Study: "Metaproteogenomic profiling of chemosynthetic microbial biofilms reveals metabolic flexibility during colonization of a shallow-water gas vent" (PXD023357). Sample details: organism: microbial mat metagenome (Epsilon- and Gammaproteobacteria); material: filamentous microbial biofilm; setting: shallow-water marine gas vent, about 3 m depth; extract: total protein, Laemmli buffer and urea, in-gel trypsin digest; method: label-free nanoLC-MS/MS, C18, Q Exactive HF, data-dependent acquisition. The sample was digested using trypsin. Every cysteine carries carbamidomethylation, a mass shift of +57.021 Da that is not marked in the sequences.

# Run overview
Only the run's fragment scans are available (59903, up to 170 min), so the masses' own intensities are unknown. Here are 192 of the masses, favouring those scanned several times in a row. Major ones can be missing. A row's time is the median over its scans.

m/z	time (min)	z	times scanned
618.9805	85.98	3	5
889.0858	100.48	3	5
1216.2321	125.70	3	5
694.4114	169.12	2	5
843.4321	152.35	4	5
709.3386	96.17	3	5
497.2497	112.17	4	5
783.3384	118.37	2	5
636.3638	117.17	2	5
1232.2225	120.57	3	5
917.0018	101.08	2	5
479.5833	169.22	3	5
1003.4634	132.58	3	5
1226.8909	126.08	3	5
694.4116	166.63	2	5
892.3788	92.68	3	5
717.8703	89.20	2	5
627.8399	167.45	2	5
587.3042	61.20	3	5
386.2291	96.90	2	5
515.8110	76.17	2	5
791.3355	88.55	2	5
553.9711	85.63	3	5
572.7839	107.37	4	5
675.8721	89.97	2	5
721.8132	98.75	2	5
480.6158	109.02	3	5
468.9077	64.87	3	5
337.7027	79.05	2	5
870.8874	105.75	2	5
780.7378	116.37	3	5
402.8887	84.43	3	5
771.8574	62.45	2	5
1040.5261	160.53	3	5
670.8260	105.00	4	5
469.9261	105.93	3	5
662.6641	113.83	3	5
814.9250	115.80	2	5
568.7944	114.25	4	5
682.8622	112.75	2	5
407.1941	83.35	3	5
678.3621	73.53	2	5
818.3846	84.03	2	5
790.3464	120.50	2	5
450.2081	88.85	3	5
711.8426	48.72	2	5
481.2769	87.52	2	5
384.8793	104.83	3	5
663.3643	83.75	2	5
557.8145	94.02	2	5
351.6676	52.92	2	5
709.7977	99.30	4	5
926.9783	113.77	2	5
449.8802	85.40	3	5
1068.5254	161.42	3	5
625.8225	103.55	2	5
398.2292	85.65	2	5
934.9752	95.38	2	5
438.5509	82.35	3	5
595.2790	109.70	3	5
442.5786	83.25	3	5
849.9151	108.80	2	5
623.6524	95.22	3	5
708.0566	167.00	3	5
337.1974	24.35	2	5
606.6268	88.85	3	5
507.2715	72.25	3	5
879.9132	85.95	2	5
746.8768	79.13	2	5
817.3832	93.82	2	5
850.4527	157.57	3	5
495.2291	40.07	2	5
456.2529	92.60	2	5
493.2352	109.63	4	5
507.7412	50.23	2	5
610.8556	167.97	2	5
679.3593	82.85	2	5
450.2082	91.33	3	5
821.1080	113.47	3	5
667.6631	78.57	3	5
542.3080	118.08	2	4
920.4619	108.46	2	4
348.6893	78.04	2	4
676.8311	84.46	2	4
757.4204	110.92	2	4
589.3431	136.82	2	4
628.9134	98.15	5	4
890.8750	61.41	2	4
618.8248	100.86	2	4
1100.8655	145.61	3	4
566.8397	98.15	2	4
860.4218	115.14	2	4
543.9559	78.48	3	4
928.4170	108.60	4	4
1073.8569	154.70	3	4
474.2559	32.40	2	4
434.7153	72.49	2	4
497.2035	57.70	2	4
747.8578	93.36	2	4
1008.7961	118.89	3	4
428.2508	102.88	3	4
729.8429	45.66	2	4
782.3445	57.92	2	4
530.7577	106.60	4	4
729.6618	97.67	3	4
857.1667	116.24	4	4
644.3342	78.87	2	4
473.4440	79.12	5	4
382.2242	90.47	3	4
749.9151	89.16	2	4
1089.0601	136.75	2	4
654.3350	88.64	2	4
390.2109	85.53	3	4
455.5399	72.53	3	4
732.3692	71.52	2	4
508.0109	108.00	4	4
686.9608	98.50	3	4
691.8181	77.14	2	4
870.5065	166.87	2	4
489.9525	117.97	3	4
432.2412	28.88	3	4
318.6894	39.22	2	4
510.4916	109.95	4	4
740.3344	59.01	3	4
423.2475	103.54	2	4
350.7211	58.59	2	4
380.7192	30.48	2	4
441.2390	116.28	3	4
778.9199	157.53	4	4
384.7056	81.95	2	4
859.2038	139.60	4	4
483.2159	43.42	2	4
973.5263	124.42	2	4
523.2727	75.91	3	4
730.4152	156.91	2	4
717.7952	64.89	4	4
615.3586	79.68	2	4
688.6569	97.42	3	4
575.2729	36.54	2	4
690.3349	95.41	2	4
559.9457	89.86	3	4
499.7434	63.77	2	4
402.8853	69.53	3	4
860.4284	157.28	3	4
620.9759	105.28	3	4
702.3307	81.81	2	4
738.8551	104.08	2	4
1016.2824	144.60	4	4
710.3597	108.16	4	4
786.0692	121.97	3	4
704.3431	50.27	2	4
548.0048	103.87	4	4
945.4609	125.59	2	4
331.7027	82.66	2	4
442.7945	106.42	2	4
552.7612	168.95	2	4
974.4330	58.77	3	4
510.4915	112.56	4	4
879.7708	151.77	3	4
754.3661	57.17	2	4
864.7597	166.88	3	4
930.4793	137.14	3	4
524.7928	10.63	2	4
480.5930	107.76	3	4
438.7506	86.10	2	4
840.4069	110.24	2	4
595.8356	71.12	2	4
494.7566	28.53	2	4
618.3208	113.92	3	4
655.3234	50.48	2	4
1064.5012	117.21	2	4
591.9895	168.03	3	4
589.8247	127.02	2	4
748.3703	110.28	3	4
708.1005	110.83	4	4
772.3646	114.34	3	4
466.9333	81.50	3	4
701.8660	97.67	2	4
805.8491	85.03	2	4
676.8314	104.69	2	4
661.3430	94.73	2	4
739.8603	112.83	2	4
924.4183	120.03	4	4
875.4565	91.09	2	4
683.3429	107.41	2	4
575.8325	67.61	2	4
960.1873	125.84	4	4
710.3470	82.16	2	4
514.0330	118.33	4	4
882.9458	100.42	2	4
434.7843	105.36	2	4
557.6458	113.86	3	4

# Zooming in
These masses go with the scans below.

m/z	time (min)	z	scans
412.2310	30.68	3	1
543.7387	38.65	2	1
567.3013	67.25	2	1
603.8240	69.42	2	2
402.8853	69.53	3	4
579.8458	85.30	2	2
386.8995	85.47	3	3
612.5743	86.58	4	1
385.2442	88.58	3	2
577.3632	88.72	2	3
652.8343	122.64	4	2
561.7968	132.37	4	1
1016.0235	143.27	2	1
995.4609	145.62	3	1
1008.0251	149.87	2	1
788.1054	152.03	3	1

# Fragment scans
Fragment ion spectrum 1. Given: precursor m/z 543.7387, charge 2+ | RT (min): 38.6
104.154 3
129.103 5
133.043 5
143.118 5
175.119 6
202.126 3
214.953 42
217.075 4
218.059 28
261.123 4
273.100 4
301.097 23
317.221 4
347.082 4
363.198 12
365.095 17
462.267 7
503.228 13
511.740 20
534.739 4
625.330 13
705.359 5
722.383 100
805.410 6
Top hit: CGM[Oxidation]PYVSTR (99%)
Fragment matches:
mz,ion
133.043,a1
175.119,y1
218.059,b2
261.123,internal-PY
301.097,b3-CH4SO
347.082,b3-H2O
363.198,y3
365.095,b3
462.267,y4
511.740,parent-CH4SO(2+)
534.739,parent-H2O(2+)
625.330,y5
705.359,y6-NH3
722.383,y6

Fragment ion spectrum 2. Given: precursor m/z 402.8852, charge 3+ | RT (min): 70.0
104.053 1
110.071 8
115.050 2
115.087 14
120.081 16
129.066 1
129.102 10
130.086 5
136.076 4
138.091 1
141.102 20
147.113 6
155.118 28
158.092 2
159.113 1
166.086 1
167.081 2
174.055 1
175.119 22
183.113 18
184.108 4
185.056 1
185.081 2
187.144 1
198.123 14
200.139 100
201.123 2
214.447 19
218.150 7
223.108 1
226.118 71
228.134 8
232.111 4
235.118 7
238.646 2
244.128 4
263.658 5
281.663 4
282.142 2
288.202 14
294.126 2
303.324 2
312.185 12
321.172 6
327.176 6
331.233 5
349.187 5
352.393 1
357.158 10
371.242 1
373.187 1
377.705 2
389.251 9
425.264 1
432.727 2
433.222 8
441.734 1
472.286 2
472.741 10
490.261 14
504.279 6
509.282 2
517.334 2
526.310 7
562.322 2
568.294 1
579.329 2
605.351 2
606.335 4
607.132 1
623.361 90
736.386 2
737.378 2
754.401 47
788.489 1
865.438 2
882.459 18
Top hit: NIPQMPHTLR (99%)
Fragment matches:
mz,ion
104.053,M immonium
110.071,H immonium
158.092,y1-NH3
175.119,y1
198.123,internal-PQ-CO
200.139,a2
226.118,internal-PQ
228.134,b2
235.118,internal-PH
263.658,y4(2+)
288.202,y2
312.185,y5(2+)
327.176,y8(3+)
357.158,internal-PQM
371.242,y3-H2O
377.705,y6(2+)
389.251,y3
432.727,y7-H2O(2+)
433.222,y7-NH3(2+)
441.734,y7(2+)
490.261,y8(2+)
509.282,y4-NH3
526.310,y4
605.351,y5-H2O
606.335,y5-NH3
623.361,y5
736.386,y6-H2O
737.378,y6-NH3
754.401,y6
865.438,y7-NH3
882.459,y7

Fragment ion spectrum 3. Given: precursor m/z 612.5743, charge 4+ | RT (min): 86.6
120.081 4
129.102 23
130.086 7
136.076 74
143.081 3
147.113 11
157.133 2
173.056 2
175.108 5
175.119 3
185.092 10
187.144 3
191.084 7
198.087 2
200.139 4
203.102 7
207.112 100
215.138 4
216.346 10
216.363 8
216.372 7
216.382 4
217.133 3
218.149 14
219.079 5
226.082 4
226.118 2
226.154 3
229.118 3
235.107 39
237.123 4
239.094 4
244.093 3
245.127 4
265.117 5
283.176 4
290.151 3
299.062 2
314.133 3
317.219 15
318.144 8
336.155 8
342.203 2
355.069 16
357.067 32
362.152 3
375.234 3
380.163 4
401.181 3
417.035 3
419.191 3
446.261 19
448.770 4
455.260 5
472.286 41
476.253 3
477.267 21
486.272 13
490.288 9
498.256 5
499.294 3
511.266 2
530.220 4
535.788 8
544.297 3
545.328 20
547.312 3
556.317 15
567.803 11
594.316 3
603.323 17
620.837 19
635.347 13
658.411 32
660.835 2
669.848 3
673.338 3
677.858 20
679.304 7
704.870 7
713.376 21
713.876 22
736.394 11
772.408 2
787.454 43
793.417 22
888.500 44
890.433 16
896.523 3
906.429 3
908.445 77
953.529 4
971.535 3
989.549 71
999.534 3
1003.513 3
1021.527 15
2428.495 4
Top hit: no reliable match

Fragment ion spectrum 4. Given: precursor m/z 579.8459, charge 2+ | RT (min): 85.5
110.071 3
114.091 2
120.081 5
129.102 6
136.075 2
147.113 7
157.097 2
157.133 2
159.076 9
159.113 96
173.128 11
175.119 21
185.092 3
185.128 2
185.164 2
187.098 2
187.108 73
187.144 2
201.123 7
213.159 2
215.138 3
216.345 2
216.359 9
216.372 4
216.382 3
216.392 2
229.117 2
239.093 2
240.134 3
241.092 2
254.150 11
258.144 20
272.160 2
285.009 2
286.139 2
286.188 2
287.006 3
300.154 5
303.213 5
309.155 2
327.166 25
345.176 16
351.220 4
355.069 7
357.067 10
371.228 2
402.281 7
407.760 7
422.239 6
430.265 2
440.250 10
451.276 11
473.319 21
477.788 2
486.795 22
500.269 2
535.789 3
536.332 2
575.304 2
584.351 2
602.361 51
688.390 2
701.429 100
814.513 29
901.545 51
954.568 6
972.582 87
Top hit: SVASIVEAVKR (99%)
Fragment matches:
mz,ion
159.076,internal-AS
159.113,a2
173.128,internal-SI-CO
175.119,y1
185.164,internal-IV-CO
187.108,b2
201.123,internal-SI
213.159,internal-IV
229.117,internal-VE
240.134,b3-H2O
254.150,internal-ASI-H2O
258.144,b3
272.160,internal-ASI
286.188,y2-NH3
300.154,internal-VEA
303.213,y2
327.166,b4-H2O
345.176,b4
351.220,y6(2+)
371.228,internal-VASI
402.281,y3
407.760,y7(2+)
440.250,b5-H2O
451.276,y8(2+)
473.319,y4
477.788,y9-H2O(2+)
486.795,y9(2+)
536.332,y10(2+)
584.351,y5-H2O
602.361,y5
701.429,y6
814.513,y7
901.545,y8
954.568,y9-H2O
972.582,y9

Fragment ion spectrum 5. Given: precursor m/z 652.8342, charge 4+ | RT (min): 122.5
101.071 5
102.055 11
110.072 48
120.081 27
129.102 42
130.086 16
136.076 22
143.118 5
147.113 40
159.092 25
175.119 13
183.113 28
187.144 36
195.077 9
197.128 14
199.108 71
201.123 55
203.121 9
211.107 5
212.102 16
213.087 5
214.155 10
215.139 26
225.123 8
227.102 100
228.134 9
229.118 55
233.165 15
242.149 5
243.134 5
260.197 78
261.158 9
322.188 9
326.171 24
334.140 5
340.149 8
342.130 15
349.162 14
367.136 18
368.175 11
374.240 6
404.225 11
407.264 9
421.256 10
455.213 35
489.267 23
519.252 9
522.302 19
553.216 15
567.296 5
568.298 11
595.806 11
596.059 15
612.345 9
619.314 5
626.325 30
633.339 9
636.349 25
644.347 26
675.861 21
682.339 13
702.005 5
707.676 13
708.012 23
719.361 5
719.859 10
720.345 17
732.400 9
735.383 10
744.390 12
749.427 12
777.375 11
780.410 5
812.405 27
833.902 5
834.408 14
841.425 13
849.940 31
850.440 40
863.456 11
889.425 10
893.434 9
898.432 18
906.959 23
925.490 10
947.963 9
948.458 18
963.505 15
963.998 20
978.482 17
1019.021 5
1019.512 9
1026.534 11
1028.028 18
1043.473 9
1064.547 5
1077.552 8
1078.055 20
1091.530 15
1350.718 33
Top hit: none found

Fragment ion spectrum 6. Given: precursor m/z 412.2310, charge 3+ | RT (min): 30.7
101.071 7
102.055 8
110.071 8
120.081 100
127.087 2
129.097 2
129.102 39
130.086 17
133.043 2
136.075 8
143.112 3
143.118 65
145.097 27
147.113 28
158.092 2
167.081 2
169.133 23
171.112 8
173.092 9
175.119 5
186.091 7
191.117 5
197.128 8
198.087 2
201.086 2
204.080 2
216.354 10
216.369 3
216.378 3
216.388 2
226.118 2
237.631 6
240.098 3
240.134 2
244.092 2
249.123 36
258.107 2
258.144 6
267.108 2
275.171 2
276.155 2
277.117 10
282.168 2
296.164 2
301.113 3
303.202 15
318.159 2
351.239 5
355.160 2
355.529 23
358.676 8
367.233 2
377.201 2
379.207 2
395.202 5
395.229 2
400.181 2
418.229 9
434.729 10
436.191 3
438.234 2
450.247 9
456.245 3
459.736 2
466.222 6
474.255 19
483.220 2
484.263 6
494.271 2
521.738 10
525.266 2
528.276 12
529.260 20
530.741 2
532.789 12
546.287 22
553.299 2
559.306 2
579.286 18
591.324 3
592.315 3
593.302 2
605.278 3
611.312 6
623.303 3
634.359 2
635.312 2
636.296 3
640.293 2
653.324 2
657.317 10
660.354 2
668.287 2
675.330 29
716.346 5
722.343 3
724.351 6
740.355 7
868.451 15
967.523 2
Top hit: GIPVKEHPTEK (99%)
Fragment matches:
mz,ion
102.055,E immonium
110.071,H immonium
129.102,y1-H2O
130.086,y1-NH3
143.118,a2
147.113,y1
171.112,b2
237.631,y4(2+)
258.144,y2-H2O
276.155,y2
355.529,y9(3+)
367.233,b4
377.201,y3
395.202,internal-KEH
434.729,y7(2+)
456.245,y4-H2O
474.255,y4
484.263,y8(2+)
494.271,internal-VKEH
532.789,y9(2+)
591.324,internal-PVKEH
593.302,y5-H2O
611.312,y5
722.343,y6-H2O
740.355,y6
868.451,y7
967.523,y8
Probable second peptide in the scan: TAEGGTHEAGFR, charge 3, m/z 411.53; its peaks: b2 173.092, y1 175.119, y3 379.207, y4 450.247, y5 579.286, y6 716.346

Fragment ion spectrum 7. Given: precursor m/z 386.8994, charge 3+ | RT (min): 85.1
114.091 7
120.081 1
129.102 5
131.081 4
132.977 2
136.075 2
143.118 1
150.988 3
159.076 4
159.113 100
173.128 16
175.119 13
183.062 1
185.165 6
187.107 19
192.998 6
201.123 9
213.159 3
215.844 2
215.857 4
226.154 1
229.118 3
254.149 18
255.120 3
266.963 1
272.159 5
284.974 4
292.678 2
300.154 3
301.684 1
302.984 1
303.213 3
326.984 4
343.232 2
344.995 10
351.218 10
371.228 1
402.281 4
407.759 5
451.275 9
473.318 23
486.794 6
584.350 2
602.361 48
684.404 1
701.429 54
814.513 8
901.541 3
Same neutral mass as scan 4, in a different charge state and at about the same time. The peaks in common include that scan's y5, y6, y6(2+), y7, y7(2+), y8, y8(2+) and y9(2+).
Top hit: SVASIVEAVKR (99%)
Fragment matches:
mz,ion
131.081,internal-AS-CO
159.076,internal-AS
159.113,a2
173.128,internal-SI-CO
175.119,y1
185.165,internal-IV-CO
187.107,b2
201.123,internal-SI
213.159,internal-IV
229.118,internal-VE
254.149,internal-ASI-H2O
272.159,internal-ASI
292.678,y5-H2O(2+)
300.154,internal-VEA
301.684,y5(2+)
303.213,y2
351.218,y6(2+)
371.228,internal-VASI
402.281,y3
407.759,y7(2+)
451.275,y8(2+)
473.318,y4
486.794,y9(2+)
584.350,y5-H2O
602.361,y5
684.404,y6-NH3
701.429,y6
814.513,y7
901.541,y8

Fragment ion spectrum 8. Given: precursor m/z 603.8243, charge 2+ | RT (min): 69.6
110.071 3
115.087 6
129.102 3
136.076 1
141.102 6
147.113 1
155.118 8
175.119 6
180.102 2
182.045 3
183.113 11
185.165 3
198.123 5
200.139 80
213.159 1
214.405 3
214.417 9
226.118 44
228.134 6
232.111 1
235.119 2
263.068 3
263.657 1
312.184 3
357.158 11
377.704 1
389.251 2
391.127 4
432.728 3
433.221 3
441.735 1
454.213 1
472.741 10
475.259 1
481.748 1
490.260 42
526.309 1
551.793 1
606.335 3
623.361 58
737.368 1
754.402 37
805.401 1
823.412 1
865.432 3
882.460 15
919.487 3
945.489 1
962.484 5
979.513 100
Same neutral mass as scan 2, at another charge and at about the same time. Shared peaks include that scan's y4, y5, y5(2+), y6, y6(2+), y7, y7(2+) and y8(2+).
Top hit: NIPQMPHTLR (99%)
Fragment matches:
mz,ion
110.071,H immonium
175.119,y1
198.123,internal-PQ-CO
200.139,a2
226.118,internal-PQ
228.134,b2
235.119,internal-PH
312.184,y5(2+)
357.158,internal-PQM
377.704,y6(2+)
389.251,y3
432.728,y7-H2O(2+)
433.221,y7-NH3(2+)
441.735,y7(2+)
454.213,internal-PQMP
481.748,y8-NH3(2+)
490.260,y8(2+)
526.309,y4
606.335,y5-NH3
623.361,y5
737.368,y6-NH3
754.402,y6
865.432,y7-NH3
882.460,y7
962.484,y8-NH3
979.513,y8

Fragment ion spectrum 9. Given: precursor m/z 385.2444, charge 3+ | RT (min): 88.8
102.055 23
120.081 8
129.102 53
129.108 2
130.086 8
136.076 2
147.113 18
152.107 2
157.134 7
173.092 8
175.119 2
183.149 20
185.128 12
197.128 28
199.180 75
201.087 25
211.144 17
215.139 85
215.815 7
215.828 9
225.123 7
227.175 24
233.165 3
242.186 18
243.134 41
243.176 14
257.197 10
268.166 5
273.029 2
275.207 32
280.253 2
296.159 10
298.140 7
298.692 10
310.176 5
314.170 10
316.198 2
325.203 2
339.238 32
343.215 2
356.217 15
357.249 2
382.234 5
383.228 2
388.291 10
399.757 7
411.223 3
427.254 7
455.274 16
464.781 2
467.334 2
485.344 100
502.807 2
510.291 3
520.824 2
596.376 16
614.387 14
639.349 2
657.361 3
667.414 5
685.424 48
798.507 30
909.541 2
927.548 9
Top hit: LLELAEPLKK (99%)
Fragment matches:
mz,ion
102.055,E immonium
129.102,y1-H2O
130.086,y1-NH3
147.113,y1
157.134,internal-LA-CO
173.092,internal-AE-CO
183.149,internal-PL-CO
185.128,internal-LA
199.180,a2
201.087,internal-AE
211.144,internal-PL
215.139,internal-LE-CO
225.123,internal-LE-H2O
227.175,b2
242.186,internal-LK
243.134,internal-LE
243.176,y4(2+)
257.197,y2-H2O
275.207,y2
296.159,internal-ELA-H2O
298.140,internal-AEP
298.692,y5-H2O(2+)
314.170,internal-ELA
339.238,internal-PLK
343.215,y6(2+)
356.217,b3
388.291,y3
399.757,y7(2+)
411.223,internal-LAEP
427.254,internal-LELA
455.274,y8-H2O(2+)
467.334,y4-H2O
485.344,y4
520.824,y9(2+)
596.376,y5-H2O
614.387,y5
667.414,y6-H2O
685.424,y6
798.507,y7
909.541,y8-H2O
927.548,y8

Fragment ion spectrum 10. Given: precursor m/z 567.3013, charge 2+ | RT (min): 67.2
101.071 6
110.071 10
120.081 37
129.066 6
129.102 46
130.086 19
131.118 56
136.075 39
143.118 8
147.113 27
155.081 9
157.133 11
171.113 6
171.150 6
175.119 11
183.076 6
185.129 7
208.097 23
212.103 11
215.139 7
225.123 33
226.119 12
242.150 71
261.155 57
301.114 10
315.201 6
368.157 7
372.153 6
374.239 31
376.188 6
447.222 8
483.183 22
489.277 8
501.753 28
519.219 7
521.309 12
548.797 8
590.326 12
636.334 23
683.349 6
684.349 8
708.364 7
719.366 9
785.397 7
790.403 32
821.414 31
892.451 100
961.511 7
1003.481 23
Top hit: IQAGQDFLNK (99%)
Fragment matches:
mz,ion
101.071,Q immonium
120.081,F immonium
129.066,internal-AG
129.102,y1-H2O
130.086,y1-NH3
147.113,y1
225.123,b2-NH3
242.150,b2
261.155,y2
301.114,internal-GQD
372.153,internal-AGQD
374.239,y3
376.188,internal-DFL
501.753,y9-H2O(2+)
521.309,y4
636.334,y5
821.414,y7
892.451,y8
1003.481,y9-NH3

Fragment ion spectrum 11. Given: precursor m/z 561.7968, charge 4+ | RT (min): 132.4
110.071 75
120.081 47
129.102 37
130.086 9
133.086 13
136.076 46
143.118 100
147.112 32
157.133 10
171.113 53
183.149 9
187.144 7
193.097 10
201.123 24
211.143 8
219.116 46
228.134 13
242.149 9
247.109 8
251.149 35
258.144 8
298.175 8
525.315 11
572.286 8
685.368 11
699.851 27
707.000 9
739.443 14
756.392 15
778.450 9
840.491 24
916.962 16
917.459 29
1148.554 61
Top hit: GLGALGYTLHLPDEEDRFLK (90%)
Fragment matches:
mz,ion
110.071,H immonium
120.081,F immonium
129.102,y1-H2O
130.086,y1-NH3
136.076,Y immonium
143.118,a2
147.112,y1
171.113,b2
183.149,internal-LP-CO
211.143,internal-LP
228.134,b3
242.149,internal-LGA
251.149,internal-LH
699.851,y11(2+)
756.392,y12(2+)
916.962,y15(2+)
917.459,y15(2+) iso1
1148.554,y9

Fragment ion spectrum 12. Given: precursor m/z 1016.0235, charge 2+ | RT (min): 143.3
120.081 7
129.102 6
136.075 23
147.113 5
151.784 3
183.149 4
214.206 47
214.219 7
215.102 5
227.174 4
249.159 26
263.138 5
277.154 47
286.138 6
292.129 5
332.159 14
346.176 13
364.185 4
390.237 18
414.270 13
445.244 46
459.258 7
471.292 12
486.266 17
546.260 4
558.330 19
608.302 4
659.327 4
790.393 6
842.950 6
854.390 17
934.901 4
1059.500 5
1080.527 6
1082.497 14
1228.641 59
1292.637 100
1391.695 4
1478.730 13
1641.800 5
Top hit: YLLYSVPILDGSM[Dioxidation]LTDAK (40%)
Fragment matches:
mz,ion
129.102,y1-H2O
136.075,Y immonium
147.113,y1
227.174,internal-LL
249.159,a2
277.154,b2
286.138,internal-LDG
346.176,internal-LYS-H2O
364.185,internal-LYS
390.237,b3
854.390,y8
1082.497,y10
1292.637,y12
1391.695,y13
1478.730,y14
1641.800,y15

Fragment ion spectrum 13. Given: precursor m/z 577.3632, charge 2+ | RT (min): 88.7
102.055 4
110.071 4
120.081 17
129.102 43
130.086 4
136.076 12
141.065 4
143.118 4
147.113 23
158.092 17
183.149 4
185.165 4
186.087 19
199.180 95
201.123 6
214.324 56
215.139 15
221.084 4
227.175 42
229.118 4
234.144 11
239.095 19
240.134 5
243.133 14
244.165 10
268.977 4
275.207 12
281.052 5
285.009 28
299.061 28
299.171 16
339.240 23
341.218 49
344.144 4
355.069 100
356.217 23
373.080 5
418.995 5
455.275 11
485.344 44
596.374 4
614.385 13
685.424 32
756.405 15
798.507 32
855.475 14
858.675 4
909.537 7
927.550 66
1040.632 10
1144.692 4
The same neutral mass as scan 9, at another charge and at about the same time. Shared peaks include scan 9's b3, y1, y2, y4, y5, y6, y7 and y8.
Top hit: LLELAEPLKK (99%)
Fragment matches:
mz,ion
102.055,E immonium
129.102,y1-H2O
130.086,y1-NH3
147.113,y1
199.180,a2
215.139,internal-LE-CO
227.175,b2
243.133,internal-LE
275.207,y2
339.240,internal-PLK
356.217,b3
455.275,y8-H2O(2+)
485.344,y4
596.374,y5-H2O
614.385,y5
685.424,y6
798.507,y7
909.537,y8-H2O
927.550,y8
1040.632,y9

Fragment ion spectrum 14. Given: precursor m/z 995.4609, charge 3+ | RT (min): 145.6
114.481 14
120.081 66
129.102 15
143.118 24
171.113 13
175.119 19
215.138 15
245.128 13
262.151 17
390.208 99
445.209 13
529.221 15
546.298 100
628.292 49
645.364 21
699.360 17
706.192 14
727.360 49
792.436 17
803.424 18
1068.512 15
Top hit: AVAGEAEVPFFSVSGSSFM[Oxidation]EM[Oxidation]FVGVGASR (90%)
Fragment matches:
mz,ion
120.081,F immonium
143.118,a2
171.113,b2
175.119,y1
245.128,internal-PF
262.151,y2
390.208,y4
546.298,y6
628.292,b7
645.364,y7
699.360,a8
727.360,b8
792.436,y8
1068.512,y10

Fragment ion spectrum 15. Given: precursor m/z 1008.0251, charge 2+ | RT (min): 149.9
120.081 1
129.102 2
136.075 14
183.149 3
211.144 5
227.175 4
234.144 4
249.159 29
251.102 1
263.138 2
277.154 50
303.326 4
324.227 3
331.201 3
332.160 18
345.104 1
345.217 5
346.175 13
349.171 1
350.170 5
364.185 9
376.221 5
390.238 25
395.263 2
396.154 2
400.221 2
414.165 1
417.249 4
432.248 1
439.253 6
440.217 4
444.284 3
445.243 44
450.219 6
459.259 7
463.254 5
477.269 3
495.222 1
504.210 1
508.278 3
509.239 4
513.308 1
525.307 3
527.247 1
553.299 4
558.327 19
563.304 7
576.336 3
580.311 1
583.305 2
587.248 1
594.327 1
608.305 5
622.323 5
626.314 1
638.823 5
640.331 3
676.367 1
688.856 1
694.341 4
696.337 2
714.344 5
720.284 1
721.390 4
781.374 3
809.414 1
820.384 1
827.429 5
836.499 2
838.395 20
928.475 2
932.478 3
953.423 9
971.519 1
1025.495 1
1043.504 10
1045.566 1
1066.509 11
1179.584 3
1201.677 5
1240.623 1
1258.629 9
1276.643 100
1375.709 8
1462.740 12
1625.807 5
Top hit: YLLYSVPILDGSM[Oxidation]LTDAK (99%)
Fragment matches:
mz,ion
129.102,y1-H2O
136.075,Y immonium
183.149,internal-PI-CO
211.144,internal-PI
227.175,internal-LL
249.159,a2
251.102,internal-YS
277.154,b2
324.227,internal-PIL
332.160,internal-YSV-H2O
346.175,internal-LYS-H2O
350.170,internal-YSV
364.185,internal-LYS
390.238,b3
439.253,internal-PILD
463.254,internal-LYSV
477.269,internal-LLYS
525.307,a4
553.299,b4
583.305,internal-PILDGS
622.323,b5-H2O
638.823,y12(2+)
640.331,b5
694.341,y6
721.390,b6-H2O
781.374,y7
820.384,y8-H2O
838.395,y8
953.423,y9
1066.509,y10
1179.584,y11
1258.629,y12-H2O
1276.643,y12
1375.709,y13
1462.740,y14
1625.807,y15

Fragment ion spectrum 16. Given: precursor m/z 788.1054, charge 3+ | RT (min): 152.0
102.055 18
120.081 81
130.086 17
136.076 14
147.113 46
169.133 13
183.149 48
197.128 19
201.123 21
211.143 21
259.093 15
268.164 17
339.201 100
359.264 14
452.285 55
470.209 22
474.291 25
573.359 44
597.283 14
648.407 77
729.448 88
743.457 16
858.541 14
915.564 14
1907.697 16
Top hit: PVPIQLPIGAEENFQGVVDLVK (90%)
Fragment matches:
mz,ion
102.055,E immonium
120.081,F immonium
130.086,y1-NH3
147.113,y1
169.133,a2
183.149,internal-PI-CO
197.128,b2
211.143,internal-PI
259.093,internal-EE
268.164,internal-PIG
339.201,internal-PIQ
359.264,y3
452.285,internal-PIQL
474.291,y4
573.359,y5
597.283,internal-PIGAEE
648.407,b6
729.448,y7
858.541,b8
915.564,b9

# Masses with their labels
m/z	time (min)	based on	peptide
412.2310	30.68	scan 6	GIPVKEHPTEK
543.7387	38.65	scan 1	CGM[Oxidation]PYVSTR
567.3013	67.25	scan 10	IQAGQDFLNK
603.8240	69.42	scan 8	NIPQMPHTLR
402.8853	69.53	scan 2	NIPQMPHTLR
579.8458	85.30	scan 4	SVASIVEAVKR
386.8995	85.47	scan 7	SVASIVEAVKR
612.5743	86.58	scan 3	unknown
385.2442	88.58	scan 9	LLELAEPLKK
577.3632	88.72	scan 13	LLELAEPLKK
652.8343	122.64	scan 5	unknown
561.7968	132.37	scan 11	GLGALGYTLHLPDEEDRFLK
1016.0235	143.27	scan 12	YLLYSVPILDGSM[Dioxidation]LTDAK (only a guess)
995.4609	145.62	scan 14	AVAGEAEVPFFSVSGSSFM[Oxidation]EM[Oxidation]FVGVGASR
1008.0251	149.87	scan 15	YLLYSVPILDGSM[Oxidation]LTDAK
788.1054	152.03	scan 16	PVPIQLPIGAEENFQGVVDLVK